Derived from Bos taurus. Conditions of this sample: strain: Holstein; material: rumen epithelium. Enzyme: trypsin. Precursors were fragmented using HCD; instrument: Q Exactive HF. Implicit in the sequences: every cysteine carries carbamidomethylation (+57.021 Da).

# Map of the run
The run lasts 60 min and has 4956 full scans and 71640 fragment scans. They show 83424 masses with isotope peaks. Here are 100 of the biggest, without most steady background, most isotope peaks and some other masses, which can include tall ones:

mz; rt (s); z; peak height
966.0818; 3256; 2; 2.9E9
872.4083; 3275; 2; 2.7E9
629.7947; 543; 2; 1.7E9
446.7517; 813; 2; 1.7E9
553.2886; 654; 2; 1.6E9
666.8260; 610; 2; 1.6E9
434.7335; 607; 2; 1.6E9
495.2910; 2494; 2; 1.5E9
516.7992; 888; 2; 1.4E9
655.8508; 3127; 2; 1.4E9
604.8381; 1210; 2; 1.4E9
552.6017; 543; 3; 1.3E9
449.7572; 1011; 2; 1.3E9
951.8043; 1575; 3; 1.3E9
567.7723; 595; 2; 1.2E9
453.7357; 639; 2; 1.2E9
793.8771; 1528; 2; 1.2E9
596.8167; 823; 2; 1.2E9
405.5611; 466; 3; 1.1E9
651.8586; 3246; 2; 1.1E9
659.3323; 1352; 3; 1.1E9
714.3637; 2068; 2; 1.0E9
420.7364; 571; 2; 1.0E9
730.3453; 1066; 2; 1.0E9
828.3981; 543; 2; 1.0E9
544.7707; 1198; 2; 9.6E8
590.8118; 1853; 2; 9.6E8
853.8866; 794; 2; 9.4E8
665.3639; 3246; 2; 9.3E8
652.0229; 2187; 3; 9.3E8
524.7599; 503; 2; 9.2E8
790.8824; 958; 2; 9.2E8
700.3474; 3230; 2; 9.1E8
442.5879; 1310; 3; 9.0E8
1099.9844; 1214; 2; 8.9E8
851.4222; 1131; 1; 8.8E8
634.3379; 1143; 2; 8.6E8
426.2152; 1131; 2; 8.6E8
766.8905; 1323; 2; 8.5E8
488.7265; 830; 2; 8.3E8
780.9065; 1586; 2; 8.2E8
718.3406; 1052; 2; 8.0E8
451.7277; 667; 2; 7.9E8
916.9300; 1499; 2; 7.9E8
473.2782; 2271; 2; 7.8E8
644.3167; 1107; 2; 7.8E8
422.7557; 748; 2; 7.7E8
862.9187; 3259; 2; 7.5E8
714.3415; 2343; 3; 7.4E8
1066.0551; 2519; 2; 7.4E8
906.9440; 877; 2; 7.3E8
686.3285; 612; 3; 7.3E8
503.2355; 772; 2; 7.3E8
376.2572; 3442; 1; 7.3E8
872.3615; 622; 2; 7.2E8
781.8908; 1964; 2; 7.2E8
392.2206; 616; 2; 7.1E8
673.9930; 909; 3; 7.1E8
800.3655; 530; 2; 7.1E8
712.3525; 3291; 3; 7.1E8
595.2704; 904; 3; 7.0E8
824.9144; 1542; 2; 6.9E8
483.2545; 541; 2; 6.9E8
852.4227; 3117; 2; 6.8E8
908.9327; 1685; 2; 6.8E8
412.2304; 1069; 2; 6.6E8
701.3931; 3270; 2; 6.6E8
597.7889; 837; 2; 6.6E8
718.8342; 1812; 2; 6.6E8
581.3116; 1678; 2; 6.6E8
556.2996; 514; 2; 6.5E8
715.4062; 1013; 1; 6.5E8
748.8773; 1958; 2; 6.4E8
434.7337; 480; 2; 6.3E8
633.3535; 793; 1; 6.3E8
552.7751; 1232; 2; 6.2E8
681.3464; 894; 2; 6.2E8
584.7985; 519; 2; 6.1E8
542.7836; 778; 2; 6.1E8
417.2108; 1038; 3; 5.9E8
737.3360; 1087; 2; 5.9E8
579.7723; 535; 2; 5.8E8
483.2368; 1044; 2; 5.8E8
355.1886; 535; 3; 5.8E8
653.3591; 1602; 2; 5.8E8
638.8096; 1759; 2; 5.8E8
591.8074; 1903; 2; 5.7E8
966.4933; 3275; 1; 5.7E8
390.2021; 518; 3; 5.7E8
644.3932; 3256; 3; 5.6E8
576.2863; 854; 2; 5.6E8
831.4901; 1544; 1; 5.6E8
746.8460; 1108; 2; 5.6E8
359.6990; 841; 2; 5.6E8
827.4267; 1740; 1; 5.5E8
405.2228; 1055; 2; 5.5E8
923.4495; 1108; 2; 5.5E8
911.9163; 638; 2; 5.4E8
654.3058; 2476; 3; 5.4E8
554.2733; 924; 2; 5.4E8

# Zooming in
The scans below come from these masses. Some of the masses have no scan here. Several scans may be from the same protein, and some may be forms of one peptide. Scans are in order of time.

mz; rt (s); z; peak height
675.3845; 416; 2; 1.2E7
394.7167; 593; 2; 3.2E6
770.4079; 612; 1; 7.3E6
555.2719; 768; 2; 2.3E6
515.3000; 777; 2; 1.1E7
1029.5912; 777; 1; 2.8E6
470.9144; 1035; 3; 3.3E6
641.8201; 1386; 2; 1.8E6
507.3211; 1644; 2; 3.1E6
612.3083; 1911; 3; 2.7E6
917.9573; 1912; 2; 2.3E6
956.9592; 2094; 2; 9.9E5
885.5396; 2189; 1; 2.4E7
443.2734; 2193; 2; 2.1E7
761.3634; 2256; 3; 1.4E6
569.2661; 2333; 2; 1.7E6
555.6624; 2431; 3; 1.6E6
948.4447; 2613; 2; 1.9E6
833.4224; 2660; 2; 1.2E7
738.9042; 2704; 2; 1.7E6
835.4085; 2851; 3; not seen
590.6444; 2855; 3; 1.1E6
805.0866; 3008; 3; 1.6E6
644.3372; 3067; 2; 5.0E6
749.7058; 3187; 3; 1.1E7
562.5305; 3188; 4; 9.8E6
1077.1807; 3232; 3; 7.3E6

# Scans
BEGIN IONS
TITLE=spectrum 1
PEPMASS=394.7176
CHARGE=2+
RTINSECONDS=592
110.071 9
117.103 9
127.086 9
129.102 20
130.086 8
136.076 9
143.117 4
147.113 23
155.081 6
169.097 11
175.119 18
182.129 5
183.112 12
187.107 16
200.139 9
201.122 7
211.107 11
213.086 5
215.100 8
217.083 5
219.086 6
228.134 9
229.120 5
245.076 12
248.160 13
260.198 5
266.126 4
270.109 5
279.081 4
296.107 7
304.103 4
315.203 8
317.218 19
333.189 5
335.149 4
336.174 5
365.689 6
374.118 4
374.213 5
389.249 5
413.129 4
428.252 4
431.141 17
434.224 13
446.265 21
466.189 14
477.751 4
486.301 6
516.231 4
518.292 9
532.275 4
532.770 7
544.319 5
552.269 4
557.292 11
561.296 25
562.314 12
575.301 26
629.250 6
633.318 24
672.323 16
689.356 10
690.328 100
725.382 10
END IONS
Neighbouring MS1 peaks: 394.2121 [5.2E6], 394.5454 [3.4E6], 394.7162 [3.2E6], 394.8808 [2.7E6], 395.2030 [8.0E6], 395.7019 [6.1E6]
Annotation: 175.119 y1 +R; 333.189 y3 +TG; 446.265 y4 +L; 561.296 y5 +D; 689.356 y6 +Q; 228.134 b2 +VQ; 557.292 b5 +DLT; 672.323 y6-NH3; 336.174 y6-H2O^2; 211.107 b2-NH3; 200.139 a2
Hits:
* VQDLTGR, 99%

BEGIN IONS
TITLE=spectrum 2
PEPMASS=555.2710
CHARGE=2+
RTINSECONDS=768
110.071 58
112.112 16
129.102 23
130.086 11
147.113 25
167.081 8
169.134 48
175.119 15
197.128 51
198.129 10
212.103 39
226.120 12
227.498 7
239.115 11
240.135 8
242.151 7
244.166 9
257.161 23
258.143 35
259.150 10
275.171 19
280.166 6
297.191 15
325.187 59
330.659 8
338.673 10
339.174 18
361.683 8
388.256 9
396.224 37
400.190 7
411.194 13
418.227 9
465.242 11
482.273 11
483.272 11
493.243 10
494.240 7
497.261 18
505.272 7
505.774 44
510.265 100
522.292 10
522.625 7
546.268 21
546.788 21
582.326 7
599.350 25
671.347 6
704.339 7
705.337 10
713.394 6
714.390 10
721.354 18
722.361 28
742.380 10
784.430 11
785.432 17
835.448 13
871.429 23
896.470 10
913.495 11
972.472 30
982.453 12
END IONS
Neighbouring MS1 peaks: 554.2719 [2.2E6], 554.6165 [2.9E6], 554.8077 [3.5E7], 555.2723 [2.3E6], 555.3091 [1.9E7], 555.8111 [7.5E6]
Annotation: 175.119 y1 +R; 671.347 y5; 742.380 y6 +A; 871.429 y7 +E; 972.472 y8 +T; 239.115 b2 +HT; 546.268 parent-H2O^2; 110.071 imm. H
Hits:
* HTEAVAYYR, 90%

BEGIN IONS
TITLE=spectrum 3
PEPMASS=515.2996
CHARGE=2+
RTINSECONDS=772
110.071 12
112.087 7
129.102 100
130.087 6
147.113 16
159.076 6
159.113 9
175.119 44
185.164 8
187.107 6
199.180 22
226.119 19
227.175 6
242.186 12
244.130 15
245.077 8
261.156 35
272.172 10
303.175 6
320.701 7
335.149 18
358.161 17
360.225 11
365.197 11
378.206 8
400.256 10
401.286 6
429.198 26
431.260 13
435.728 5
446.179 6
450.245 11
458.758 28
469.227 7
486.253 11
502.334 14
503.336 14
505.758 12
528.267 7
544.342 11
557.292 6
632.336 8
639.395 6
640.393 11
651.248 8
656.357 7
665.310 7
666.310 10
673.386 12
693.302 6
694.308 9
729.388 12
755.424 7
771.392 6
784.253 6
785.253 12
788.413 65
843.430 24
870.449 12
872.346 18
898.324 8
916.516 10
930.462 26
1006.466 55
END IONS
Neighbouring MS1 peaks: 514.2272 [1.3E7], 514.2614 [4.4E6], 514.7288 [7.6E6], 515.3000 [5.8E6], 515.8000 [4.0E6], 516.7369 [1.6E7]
Annotation: 147.113 y1 +K; 261.156 y2 +N; 360.225 y3 +V; 431.260 y4 +A; 544.342 y5 +L; 673.386 y6 +E; 788.413 y7 +D; 916.516 y8 +K; 458.758 y8^2; 242.186 b2 +LK; 486.253 b4 +DE; 129.102 y1-H2O; 130.087 y1-NH3; 244.130 y2-NH3; 656.357 y6-NH3; 771.392 y7-NH3; 450.245 y8-NH3^2; 469.227 b4-NH3; 358.161 internal-DEL; 429.198 internal-DELA
Hits:
* LKDELAVNK, 99%
Probably co-isolated: VSGGPSLEQR, 2+, precursor 515.27. Ions: 175.119 y1; 187.107 b2; 303.175 y2; 632.336 y5; 729.388 y6; 843.430 y8; 930.462 y9

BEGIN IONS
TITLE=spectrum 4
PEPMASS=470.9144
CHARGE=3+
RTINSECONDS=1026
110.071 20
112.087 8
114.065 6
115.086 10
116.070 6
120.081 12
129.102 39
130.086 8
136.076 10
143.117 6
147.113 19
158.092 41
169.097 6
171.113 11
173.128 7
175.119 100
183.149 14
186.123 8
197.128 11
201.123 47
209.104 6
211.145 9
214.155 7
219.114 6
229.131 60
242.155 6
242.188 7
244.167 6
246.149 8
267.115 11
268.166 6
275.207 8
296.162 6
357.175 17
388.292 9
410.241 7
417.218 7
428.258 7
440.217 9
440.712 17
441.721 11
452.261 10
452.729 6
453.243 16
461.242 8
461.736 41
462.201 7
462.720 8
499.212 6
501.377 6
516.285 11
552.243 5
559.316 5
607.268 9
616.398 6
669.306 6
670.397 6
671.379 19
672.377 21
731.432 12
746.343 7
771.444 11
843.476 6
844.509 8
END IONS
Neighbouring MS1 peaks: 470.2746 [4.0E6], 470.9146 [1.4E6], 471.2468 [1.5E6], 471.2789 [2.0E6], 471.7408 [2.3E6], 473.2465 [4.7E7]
Annotation: 147.113 y1 +K; 275.207 y2 +K; 388.292 y3 +L; 501.377 y4 +L; 616.398 y5 +D; 552.243 b4; 129.102 y1-H2O; 130.086 y1-NH3; 136.076 imm. Y
Hits:
* KYMEENDLLKK, 90%

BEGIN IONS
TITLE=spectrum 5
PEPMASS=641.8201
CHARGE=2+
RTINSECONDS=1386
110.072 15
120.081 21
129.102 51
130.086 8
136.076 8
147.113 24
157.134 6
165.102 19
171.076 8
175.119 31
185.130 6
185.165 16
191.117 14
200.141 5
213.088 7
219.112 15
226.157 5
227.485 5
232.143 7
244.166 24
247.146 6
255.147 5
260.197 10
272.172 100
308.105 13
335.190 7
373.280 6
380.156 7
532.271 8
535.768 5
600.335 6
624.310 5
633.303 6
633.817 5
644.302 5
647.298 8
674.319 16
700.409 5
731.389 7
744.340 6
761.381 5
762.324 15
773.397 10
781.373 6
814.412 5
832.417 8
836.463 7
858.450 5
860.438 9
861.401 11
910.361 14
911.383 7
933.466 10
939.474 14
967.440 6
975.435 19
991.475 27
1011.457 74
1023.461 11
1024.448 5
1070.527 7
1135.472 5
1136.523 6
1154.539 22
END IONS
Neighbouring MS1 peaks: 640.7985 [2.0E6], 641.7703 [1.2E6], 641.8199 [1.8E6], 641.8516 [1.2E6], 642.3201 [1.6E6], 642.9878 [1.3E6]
Compared with scan 4, the neutral mass is about 128.10 Da lighter. Recurring here: scan 4's y1. Moved by the same mass: scan 4's y3 to 260.197 (y2 here), y4 to 373.280 (y3 here).
Annotation: 147.113 y1 +K; 260.197 y2 +L; 373.280 y3 +L; 731.389 y6 +END; 860.438 y7 +E; 991.475 y8 +M; 1154.539 y9 +Y; 910.361 b7; 1023.461 b8 +L; 1136.523 b9 +L; 129.102 y1-H2O; 130.086 y1-NH3; 633.303 parent-NH3^2; 136.076 imm. Y
Hits:
* KYMEENDLLK, 99%
Probably co-isolated: FCNVDDDELR, 2+, precursor 641.77. Ions: 175.119 y1; 308.105 b2; 532.271 y4; 647.298 y5; 762.324 y6; 975.435 y8; 1135.472 y9

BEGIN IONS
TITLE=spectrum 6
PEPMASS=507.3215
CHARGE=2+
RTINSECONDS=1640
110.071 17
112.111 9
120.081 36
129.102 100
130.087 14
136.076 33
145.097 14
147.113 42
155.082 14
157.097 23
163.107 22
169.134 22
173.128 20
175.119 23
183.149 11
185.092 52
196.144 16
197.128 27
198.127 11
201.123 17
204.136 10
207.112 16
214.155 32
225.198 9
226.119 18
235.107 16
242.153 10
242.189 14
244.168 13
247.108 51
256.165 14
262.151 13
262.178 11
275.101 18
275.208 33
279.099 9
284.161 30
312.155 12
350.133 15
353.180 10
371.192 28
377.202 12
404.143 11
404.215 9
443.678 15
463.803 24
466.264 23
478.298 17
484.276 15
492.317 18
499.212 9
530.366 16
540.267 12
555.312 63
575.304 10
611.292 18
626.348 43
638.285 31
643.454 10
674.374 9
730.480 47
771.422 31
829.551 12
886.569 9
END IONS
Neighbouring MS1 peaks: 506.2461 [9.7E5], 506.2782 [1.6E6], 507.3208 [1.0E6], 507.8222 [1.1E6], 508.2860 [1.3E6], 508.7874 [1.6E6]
Annotation: 147.113 y1 +K; 275.208 y2 +K; 530.366 y5 +AAL; 643.454 y6 +L; 371.192 b3 +ELQ; 484.276 b4 +L; 555.312 b5 +A; 626.348 b6 +A; 129.102 y1-H2O; 130.087 y1-NH3; 353.180 b3-H2O; 466.264 b4-H2O; 256.165 internal-LAA
Hits:
* ELQLAALKK, 99%

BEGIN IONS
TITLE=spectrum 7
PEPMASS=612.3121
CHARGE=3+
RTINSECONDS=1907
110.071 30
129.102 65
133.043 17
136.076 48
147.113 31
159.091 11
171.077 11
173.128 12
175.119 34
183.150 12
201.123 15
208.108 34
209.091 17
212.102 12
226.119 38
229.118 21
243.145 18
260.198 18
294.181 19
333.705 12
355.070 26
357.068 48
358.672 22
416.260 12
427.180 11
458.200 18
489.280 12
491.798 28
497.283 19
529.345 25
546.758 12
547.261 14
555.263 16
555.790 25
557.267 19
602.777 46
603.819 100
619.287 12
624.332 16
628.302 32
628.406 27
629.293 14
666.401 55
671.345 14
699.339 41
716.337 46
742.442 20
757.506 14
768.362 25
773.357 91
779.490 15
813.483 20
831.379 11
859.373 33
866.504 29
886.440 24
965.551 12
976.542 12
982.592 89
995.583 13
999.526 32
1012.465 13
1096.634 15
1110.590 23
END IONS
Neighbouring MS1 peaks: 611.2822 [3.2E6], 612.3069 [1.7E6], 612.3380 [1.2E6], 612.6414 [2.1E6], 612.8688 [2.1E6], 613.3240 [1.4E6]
Annotation: 147.113 y1 +K; 260.198 y2 +L; 628.406 y6; 742.442 y7 +N; 813.483 y8 +A; 976.542 y9 +Y; 458.200 b4; 557.267 b5 +V; 628.302 b6 +A; 699.339 b7 +A; 859.373 b8 +C; 129.102 y1-H2O; 671.345 a7; 831.379 a8; 133.043 imm. C(cam); 136.076 imm. Y
Hits:
* REGDVAACYANPSLALK, 99%

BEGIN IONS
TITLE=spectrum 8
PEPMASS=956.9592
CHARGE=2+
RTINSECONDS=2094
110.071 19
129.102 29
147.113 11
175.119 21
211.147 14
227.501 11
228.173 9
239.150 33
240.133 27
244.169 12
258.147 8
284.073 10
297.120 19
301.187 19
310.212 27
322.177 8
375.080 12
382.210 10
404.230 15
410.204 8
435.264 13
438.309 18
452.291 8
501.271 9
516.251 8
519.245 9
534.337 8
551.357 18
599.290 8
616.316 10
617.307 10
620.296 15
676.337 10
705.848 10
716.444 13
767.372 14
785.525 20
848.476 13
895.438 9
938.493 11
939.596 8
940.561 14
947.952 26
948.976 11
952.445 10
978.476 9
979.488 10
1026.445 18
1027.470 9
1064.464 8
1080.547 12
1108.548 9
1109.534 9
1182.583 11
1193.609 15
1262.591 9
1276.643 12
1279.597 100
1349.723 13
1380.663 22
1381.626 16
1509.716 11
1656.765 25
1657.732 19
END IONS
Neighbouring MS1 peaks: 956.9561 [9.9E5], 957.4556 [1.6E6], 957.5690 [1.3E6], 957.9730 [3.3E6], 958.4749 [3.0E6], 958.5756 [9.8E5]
Annotation: 147.113 y1 +K; 519.245 y4 +NEE; 620.296 y5 +T; 767.372 y6 +F; 895.438 y7 +Q; 1026.445 y8 +M; 1279.597 y11 +PGV; 1380.663 y12 +T; 1509.716 y13 +E; 1656.765 y14 +F; 404.230 b3 +QKF; 129.102 y1-H2O; 258.147 y2-H2O; 1262.591 y11-NH3; 239.150 b2-H2O; 240.133 b2-NH3; 516.251 b4-NH3; 616.316 b5-H2O; 617.307 b5-NH3; 947.952 parent-H2O^2
Hits:
* QKFETPGVMQFTNEEK, 99%

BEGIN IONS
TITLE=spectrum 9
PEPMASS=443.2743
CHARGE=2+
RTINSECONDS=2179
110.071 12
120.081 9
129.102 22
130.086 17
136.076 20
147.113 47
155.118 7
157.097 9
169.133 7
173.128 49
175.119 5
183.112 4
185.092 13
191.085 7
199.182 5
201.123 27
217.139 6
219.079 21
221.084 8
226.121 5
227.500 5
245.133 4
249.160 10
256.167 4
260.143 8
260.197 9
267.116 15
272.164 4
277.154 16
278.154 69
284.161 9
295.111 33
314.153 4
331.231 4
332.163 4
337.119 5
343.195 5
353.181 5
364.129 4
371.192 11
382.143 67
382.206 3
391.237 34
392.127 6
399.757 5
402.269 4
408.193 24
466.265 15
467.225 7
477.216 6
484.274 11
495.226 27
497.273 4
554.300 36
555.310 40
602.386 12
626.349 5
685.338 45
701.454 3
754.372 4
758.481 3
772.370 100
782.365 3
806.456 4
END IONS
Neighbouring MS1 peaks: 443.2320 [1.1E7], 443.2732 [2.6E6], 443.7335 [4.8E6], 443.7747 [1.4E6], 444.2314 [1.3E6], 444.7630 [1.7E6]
Relative to scan 6, the neutral mass is about 128.09 Da lighter. Recurring here: scan 6's b3, b4, b5, b6 and y1. Moved by the same mass: scan 6's y5 to 402.269 (y4 here).
Annotation: 147.113 y1 +K; 260.197 y2 +L; 331.231 y3 +A; 402.269 y4 +A; 371.192 b3 +ELQ; 484.274 b4 +L; 555.310 b5 +A; 626.349 b6 +A; 129.102 y1-H2O; 130.086 y1-NH3; 353.181 b3-H2O; 466.265 b4-H2O; 343.195 a3
Hits:
* ELQLAALK, 99%
Probably co-isolated: LSMYLMK, 2+, precursor 443.23. Ions: 201.123 b2; 278.154 y2; 332.163 b3; 391.237 y3; 495.226 b4; 554.300 y4; 685.338 y5; 772.370 y6

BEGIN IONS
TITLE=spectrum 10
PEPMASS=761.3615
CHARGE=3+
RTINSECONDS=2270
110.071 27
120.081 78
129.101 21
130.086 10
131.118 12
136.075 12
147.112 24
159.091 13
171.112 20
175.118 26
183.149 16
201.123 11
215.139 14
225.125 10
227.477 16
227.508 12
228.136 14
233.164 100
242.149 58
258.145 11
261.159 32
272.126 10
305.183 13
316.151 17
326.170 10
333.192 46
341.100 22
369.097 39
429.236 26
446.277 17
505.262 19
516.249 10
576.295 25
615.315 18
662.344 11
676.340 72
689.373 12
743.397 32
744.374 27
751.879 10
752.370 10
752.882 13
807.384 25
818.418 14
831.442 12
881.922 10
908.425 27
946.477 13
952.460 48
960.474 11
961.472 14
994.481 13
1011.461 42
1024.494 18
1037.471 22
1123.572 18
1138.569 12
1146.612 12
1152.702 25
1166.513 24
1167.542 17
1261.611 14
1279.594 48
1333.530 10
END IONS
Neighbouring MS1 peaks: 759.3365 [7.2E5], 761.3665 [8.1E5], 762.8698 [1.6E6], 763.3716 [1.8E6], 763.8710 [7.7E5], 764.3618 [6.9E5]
Annotation: 147.112 y1 +K; 505.262 y4 +TEQ; 576.295 y5 +A; 689.373 y6 +L; 818.418 y7 +E; 946.477 y8 +Q; 1146.612 y10 +SL; 1261.611 y11 +D; 752.882 y13^2 +DK; 881.922 y15^2 +EE; 1011.461 y18^2 +GSD; 261.159 b2 +FL; 129.101 y1-H2O; 130.086 y1-NH3; 258.145 y2-NH3; 744.374 y13-NH3^2; 233.164 a2; 316.151 internal-DSL; 120.081 imm. F
Hits:
* FLGSDEEDKDSLQELATEQK, 99%

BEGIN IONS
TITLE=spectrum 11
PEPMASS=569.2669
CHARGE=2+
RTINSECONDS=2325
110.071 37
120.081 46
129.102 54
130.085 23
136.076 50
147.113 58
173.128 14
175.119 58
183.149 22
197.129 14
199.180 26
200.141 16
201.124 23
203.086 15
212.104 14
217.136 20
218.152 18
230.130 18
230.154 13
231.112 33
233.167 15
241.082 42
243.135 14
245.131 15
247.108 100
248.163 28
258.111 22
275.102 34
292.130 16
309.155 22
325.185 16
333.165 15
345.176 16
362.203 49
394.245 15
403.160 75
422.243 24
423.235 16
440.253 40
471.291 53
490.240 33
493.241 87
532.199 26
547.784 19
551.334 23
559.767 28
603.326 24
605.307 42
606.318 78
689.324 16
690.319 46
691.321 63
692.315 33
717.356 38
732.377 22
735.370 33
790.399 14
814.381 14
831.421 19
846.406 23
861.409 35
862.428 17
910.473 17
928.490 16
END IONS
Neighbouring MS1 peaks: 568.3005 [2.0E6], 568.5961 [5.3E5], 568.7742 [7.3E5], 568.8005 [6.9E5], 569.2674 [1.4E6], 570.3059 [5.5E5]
Annotation: 147.113 y1 +K; 606.318 y5; 735.370 y6 +E; 203.086 b2 +MA; 403.160 b4 +EA; 532.199 b5 +E; 129.102 y1-H2O; 130.085 y1-NH3; 471.291 y4-CH4SO; 717.356 y6-H2O
Hits:
* MAEAEAM[Oxidation]QLK, 45%

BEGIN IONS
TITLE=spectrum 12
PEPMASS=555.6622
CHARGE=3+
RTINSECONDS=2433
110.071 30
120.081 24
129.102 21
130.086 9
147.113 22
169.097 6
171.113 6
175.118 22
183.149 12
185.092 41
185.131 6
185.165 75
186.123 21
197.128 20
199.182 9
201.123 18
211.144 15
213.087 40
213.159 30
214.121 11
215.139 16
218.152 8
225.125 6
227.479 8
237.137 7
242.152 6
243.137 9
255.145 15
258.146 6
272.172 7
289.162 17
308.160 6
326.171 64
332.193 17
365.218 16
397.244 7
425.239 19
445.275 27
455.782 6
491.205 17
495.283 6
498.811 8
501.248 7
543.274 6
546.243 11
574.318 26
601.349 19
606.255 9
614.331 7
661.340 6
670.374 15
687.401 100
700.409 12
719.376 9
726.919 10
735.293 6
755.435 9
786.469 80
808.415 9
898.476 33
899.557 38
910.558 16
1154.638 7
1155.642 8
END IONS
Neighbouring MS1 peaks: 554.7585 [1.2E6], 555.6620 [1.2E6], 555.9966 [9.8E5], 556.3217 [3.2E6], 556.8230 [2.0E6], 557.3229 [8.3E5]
Annotation: 147.113 y1 +K; 218.152 y2 +A; 365.218 y3 +F; 601.349 y5 +HV; 700.409 y6 +V; 910.558 y8 +PL; 455.782 y8^2; 1154.638 y10 +DE; 670.374 y12^2 +GK; 726.919 y13^2 +L; 213.159 b2 +VL; 755.435 b7; 129.102 y1-H2O; 130.086 y1-NH3; 201.123 y2-NH3; 185.165 a2; 110.071 imm. H; 120.081 imm. F; 1155.642 y10+i
Hits:
* VLLGKDEPLVHVFAK, 99%
Probably co-isolated: DPLVIELGQK, 2+, precursor 556.32. Ions: 213.087 b2; 326.171 b3; 332.193 y3; 425.239 b4; 899.557 y8

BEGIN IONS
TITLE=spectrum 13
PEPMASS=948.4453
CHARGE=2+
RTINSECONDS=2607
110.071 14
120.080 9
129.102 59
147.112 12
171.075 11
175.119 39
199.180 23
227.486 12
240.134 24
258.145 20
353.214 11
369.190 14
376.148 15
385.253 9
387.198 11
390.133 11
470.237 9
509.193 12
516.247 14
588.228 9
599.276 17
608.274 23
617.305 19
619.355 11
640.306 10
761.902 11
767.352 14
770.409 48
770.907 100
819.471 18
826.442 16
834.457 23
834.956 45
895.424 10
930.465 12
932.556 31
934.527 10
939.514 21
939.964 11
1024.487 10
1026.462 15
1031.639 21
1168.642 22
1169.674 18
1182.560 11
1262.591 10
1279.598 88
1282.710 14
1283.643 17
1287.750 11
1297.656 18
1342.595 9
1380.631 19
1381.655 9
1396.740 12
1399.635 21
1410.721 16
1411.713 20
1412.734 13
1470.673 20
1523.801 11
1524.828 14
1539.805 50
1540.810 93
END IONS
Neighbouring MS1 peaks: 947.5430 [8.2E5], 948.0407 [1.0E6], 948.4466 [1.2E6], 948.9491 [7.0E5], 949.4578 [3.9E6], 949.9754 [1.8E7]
Against scan 8, the neutral mass is about 17.03 Da lighter. Shared peaks include that scan's y1, y7, y8 and y11. Shifted by that mass: scan 8's b3 to 387.198.
Annotation: 147.112 y1 +K; 767.352 y6; 895.424 y7 +Q; 1026.462 y8 +M; 1182.560 y10 +GV; 1279.598 y11 +P; 640.306 y11^2; 1380.631 y12 +T; 240.134 b2 +[Gln->pyro-Glu]-QK; 387.198 b3 +F; 516.247 b4 +E; 617.305 b5 +T; 129.102 y1-H2O; 258.145 y2-H2O; 1262.591 y11-NH3; 369.190 b3-H2O; 599.276 b5-H2O; 120.080 imm. F
Hits:
* [Gln->pyro-Glu]-QKFETPGVMQFTNEEK, 99%

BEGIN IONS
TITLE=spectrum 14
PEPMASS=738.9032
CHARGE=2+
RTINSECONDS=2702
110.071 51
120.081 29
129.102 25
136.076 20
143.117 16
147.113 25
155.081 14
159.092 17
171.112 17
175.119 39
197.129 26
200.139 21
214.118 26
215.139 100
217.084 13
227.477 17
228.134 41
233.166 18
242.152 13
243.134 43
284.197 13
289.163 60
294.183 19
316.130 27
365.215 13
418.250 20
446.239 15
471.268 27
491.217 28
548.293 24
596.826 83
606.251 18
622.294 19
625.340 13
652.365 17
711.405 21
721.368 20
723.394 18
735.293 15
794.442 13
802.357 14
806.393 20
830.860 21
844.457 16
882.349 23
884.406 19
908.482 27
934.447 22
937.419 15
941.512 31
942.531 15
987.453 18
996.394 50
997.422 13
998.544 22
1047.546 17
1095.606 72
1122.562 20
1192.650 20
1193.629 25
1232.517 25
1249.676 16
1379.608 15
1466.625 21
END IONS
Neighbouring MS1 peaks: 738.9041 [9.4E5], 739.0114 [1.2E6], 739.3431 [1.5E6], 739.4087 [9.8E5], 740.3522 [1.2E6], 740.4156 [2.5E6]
Annotation: 175.119 y1 +R; 844.457 y7; 941.512 y8 +P; 471.268 y8^2; 998.544 y9 +G; 1095.606 y10 +P; 548.293 y10^2; 1192.650 y11 +P; 596.826 y11^2; 1249.676 y12 +G; 625.340 y12^2; 228.134 b2 +NL; 200.139 a2; 446.239 internal-PPGPP; 120.081 imm. F
Hits:
* NLGPPGPPFNITPR, 99%

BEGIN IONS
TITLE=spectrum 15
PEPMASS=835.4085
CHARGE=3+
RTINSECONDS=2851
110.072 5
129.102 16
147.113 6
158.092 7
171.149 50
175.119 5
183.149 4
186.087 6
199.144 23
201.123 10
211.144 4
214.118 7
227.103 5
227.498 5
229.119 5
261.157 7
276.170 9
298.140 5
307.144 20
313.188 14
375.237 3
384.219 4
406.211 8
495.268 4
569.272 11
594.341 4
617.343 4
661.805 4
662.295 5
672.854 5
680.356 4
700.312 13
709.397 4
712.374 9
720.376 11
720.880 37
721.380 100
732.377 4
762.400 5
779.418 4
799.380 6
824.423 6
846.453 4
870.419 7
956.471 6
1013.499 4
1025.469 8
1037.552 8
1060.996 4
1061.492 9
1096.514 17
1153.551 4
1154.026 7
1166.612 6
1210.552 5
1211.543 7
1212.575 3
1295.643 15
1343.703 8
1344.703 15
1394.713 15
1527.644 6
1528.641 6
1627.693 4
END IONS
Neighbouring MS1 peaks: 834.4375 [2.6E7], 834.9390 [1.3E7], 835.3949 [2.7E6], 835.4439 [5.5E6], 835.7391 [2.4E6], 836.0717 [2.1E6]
Annotation: 147.113 y1 +K; 307.144 y2 +C; 406.211 y3 +V; 569.272 y4 +Y; 700.312 y5 +M; 799.380 y6 +V; 870.419 y7 +A; 1096.514 y9 +PE; 1211.543 y10 +D; 1527.644 y13 +NSD; 1060.996 y18^2; 199.144 b2 +VV; 313.188 b3 +N; 384.219 b4 +A; 129.102 y1-H2O; 171.149 a2; 298.140 internal-PEA; 495.268 internal-PIFH; 594.341 internal-PIFHV; 110.072 imm. H; 1061.492 y18^2+i; 1528.641 y13+i
Hits:
* VVNAPIFHVNSDDPEAVMYVCK, 90%

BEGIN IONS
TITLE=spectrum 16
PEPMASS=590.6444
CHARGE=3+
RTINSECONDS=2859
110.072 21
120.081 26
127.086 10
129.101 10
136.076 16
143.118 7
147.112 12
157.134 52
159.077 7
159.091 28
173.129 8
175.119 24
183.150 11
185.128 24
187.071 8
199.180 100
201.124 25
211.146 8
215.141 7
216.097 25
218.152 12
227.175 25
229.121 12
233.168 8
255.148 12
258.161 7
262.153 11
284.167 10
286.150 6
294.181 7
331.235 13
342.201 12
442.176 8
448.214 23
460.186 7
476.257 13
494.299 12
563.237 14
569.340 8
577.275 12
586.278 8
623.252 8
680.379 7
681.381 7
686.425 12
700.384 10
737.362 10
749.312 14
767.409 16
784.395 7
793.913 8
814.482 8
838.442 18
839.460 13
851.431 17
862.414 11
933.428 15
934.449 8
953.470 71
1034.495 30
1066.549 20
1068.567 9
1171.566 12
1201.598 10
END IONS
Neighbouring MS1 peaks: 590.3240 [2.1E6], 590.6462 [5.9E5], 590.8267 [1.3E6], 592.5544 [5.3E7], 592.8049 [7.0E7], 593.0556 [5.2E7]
Annotation: 175.119 y1 +R; 262.153 y2 +S; 448.214 y4 +GE; 563.237 y5 +D; 749.312 y6 +W; 862.414 y7 +L; 933.428 y8 +A; 1034.495 y9 +T; 1171.566 y10 +H; 586.278 y10^2; 185.128 b2 +AL; 216.097 y4-NH3^2; 577.275 y10-H2O^2; 784.395 y14-H2O^2; 157.134 a2; 110.072 imm. H; 159.091 imm. W
Hits:
* ALLSTLHTALWDGESR, 99%
Probably co-isolated: LLDASWYLAK, 2+, precursor 590.32. Ions: 147.112 y1; 218.152 y2; 227.175 b2; 331.235 y3; 342.201 b3; 494.299 y4; 680.379 y5; 767.409 y6; 838.442 y7; 953.470 y8; 1066.549 y9

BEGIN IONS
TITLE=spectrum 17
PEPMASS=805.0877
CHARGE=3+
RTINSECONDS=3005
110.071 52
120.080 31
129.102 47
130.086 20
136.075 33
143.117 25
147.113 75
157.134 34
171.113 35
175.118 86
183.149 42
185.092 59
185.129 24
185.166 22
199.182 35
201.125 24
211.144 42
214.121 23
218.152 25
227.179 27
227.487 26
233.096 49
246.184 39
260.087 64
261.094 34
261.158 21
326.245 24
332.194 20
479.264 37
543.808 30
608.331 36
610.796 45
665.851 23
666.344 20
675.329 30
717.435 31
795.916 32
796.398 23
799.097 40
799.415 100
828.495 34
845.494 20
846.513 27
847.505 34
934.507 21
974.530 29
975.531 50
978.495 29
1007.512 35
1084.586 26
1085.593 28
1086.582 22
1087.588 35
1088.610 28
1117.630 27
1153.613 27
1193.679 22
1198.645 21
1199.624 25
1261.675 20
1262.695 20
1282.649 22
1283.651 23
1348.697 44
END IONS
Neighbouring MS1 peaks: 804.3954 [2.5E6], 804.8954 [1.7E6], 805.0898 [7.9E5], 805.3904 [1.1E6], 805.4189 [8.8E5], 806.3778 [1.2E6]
Annotation: 175.118 y1 +R; 828.495 y8; 1193.679 y11 +EVH; 665.851 y12^2 +D[Cation:Na]; 171.113 b2 +AV; 610.796 b11^2; 675.329 b12^2 +E; 143.117 a2; 799.097 parent-H2O^3; 799.415 parent-NH3^3; 110.071 imm. H
Hits:
* AVLSAEQLRDDEVHAGLGELLR + a sodium ion in place of a proton (+21.982 Da) (site open), 35%

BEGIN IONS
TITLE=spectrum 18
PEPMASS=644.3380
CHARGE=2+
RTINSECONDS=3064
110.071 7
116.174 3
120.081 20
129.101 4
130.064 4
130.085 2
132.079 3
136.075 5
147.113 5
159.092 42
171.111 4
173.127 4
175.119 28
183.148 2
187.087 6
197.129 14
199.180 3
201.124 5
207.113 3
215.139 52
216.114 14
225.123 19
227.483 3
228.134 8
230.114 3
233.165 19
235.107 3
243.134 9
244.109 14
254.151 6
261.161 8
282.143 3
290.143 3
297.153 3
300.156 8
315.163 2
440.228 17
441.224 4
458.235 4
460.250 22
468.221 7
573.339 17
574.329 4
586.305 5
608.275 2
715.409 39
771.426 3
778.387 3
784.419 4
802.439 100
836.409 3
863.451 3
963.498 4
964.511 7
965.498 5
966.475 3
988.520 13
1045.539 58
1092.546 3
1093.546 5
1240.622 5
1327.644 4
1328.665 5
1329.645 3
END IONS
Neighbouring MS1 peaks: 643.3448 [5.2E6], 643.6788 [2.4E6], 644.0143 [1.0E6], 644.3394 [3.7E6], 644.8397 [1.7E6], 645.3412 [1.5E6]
Annotation: 175.119 y1 +R; 290.143 y2 +D; 460.250 y4 +GL; 573.339 y5 +L; 715.409 y7 +AA; 802.439 y8 +S; 988.520 y9 +W; 1045.539 y10 +G; 243.134 b2 +EL; 300.156 b3 +G; 225.123 b2-H2O; 282.143 b3-H2O; 468.221 b4-H2O; 215.139 a2; 171.111 internal-LG; 216.114 internal-GW-CO; 230.114 internal-SAA; 244.109 internal-GW; 159.092 imm. W
Hits:
* ELGWSAALGLDR, 99%

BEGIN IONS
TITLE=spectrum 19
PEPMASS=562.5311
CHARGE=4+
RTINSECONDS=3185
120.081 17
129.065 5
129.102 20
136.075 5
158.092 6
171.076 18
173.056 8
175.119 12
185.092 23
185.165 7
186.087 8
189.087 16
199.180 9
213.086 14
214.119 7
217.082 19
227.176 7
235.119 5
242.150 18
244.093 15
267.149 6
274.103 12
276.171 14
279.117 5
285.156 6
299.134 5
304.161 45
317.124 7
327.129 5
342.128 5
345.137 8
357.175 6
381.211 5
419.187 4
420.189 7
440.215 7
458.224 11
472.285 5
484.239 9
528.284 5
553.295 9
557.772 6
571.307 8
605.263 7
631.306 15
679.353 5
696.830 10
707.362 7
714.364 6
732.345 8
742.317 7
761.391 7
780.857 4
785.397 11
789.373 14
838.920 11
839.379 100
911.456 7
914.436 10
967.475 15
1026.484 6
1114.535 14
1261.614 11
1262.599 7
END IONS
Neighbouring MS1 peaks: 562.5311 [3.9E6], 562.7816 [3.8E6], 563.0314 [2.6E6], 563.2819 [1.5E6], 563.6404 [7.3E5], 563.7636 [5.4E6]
Annotation: 175.119 y1 +R; 304.161 y2 +E; 419.187 y3 +D; 605.263 y4 +W; 742.317 y5 +H; 839.379 y6 +P; 420.189 y6^2; 967.475 y7 +K; 484.239 y7^2; 1114.535 y8 +F; 557.772 y8^2; 1261.614 y9 +F; 631.306 y9^2; 696.830 y10^2 +M; 732.345 y11^2 +A; 789.373 y12^2 +N; 217.082 b2 +TD; 274.103 b3 +G; 345.137 b4 +A; 458.224 b5 +L; 571.307 b6 +L; 158.092 y1-NH3; 780.857 y12-NH3^2; 327.129 b4-H2O; 440.215 b5-H2O; 553.295 b6-H2O; 189.087 a2; 129.065 internal-GA; 173.056 internal-DG; 186.087 internal-NA; 199.180 internal-LL-CO; 214.119 internal-VN; 227.176 internal-LL; 235.119 internal-PH; 242.150 internal-GAL; 244.093 internal-DGA; 276.171 internal-FK; 279.117 internal-MF; 285.156 internal-VNA; 357.175 internal-DGAL; 120.081 imm. F
Hits:
* TDGALLVNAMFFKPHWDER, 99%

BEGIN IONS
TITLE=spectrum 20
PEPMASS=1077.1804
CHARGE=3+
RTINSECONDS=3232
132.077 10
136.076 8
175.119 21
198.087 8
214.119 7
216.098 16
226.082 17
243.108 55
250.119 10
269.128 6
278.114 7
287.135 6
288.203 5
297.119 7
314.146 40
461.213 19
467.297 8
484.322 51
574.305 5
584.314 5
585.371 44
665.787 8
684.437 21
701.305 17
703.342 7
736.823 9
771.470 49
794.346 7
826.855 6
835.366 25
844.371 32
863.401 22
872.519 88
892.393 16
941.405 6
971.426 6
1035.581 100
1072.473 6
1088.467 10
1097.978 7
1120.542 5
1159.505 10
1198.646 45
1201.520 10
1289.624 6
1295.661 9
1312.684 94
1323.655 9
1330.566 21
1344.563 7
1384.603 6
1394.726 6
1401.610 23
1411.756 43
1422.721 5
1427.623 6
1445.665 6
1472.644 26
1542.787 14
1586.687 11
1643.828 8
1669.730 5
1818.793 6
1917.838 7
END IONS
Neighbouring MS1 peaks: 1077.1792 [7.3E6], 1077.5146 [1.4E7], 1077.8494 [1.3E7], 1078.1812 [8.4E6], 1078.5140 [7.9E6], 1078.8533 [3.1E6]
Annotation: 175.119 y1 +R; 288.203 y2 +L; 484.322 y4 +PV; 585.371 y5 +T; 684.437 y6 +V; 771.470 y7 +S; 872.519 y8 +T; 1035.581 y9 +Y; 1198.646 y10 +Y; 1312.684 y11 +N; 1411.756 y12 +V; 1542.787 y13 +M; 1643.828 y14 +T; 243.108 b2 +NQ; 314.146 b3 +A; 461.213 b4 +F; 574.305 b5 +I; 703.342 b6 +E; 971.426 b8 +MH; 1072.473 b9 +T; 1201.520 b10 +E; 1330.566 b11 +E; 665.787 b11^2; 1401.610 b12 +A; 701.305 b12^2; 1472.644 b13 +A; 736.823 b13^2; 1586.687 b14 +N; 844.371 b15^2 +T; 1818.793 b16 +M; 1917.838 b17 +V; 1097.978 b19^2 +NY; 467.297 y4-NH3; 1295.661 y11-NH3; 1394.726 y12-NH3; 226.082 b2-NH3; 297.119 b3-NH3; 1669.730 b15-H2O; 835.366 b15-H2O^2; 198.087 internal-NT-H2O; 214.119 internal-VN; 216.098 internal-NT; 250.119 internal-NY-CO; 278.114 internal-NY; 287.135 internal-ANT; 136.076 imm. Y
Hits:
* NQAFIEMHTEEAANTMVNYYTSVTPVLR, 99%

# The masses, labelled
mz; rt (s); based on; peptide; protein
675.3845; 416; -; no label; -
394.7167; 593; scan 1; VQDLTGR; GALE
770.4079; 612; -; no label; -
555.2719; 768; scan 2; HTEAVAYYR; SGTA
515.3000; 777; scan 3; LKDELAVNK; BCAP31
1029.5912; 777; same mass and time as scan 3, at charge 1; LKDELAVNK; BCAP31
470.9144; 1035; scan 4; KYMEENDLLKK; BCAP31
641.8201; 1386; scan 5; KYMEENDLLK; BCAP31
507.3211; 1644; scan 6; ELQLAALKK; ATPase inhibitor, mitochondrial (G3MXH9)
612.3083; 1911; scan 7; REGDVAACYANPSLALK; GALE
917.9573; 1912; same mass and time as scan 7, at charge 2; REGDVAACYANPSLALK; GALE
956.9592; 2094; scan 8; QKFETPGVMQFTNEEK; OGDH
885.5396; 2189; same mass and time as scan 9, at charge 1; ELQLAALK; ATPase inhibitor, mitochondrial (G3MXH9)
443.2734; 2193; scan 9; ELQLAALK; ATPase inhibitor, mitochondrial (G3MXH9)
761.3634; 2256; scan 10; FLGSDEEDKDSLQELATEQK; NUP88
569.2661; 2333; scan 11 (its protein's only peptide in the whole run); MAEAEAM[Oxidation]QLK (only a guess); UNC45B, if the peptide is right (rests on one peptide)
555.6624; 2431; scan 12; VLLGKDEPLVHVFAK; PSMG3
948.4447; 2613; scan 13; [Gln->pyro-Glu]-QKFETPGVMQFTNEEK; OGDH
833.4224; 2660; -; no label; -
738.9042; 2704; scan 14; NLGPPGPPFNITPR; MYOF
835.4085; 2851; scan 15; VVNAPIFHVNSDDPEAVMYVCK; OGDH
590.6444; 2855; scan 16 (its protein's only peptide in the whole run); ALLSTLHTALWDGESR; GAK (rests on one peptide)
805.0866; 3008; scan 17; AVLSAEQLRDDEVHAGLGELLR and a sodium ion in place of a proton (+21.982 Da), position not fixed by the fragments (only a guess); SERPINH1, if the peptide is right
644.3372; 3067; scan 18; ELGWSAALGLDR; GALE
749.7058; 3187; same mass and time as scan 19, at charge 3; TDGALLVNAMFFKPHWDER; SERPINH1
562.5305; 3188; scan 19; TDGALLVNAMFFKPHWDER; SERPINH1
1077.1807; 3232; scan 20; NQAFIEMHTEEAANTMVNYYTSVTPVLR; PTBP1

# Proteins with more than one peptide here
- Scans 1, 7 and 18: 3 peptides of UDP-glucose 4-epimerase (GALE, Q3T105). These scans cover residues 52-58 and 300-328 of its 348 residues.
- Scans 3, 4 and 5: 3 peptides of B-cell receptor-associated protein (BCAP31, Q5E9F1). These scans cover residues 149-159 and 190-198 of its 245 residues.
- Scans 6 and 9: 2 peptides of ATPase inhibitor, mitochondrial (G3MXH9). These scans cover residues 75-83 of its 144 residues.
- Scans 8, 13 and 15: 2 peptides of 2-oxoglutarate dehydrogenase complex component E1 (OGDH, Q148N0). These scans cover residues 236-251 and 467-488 of its 1023 residues.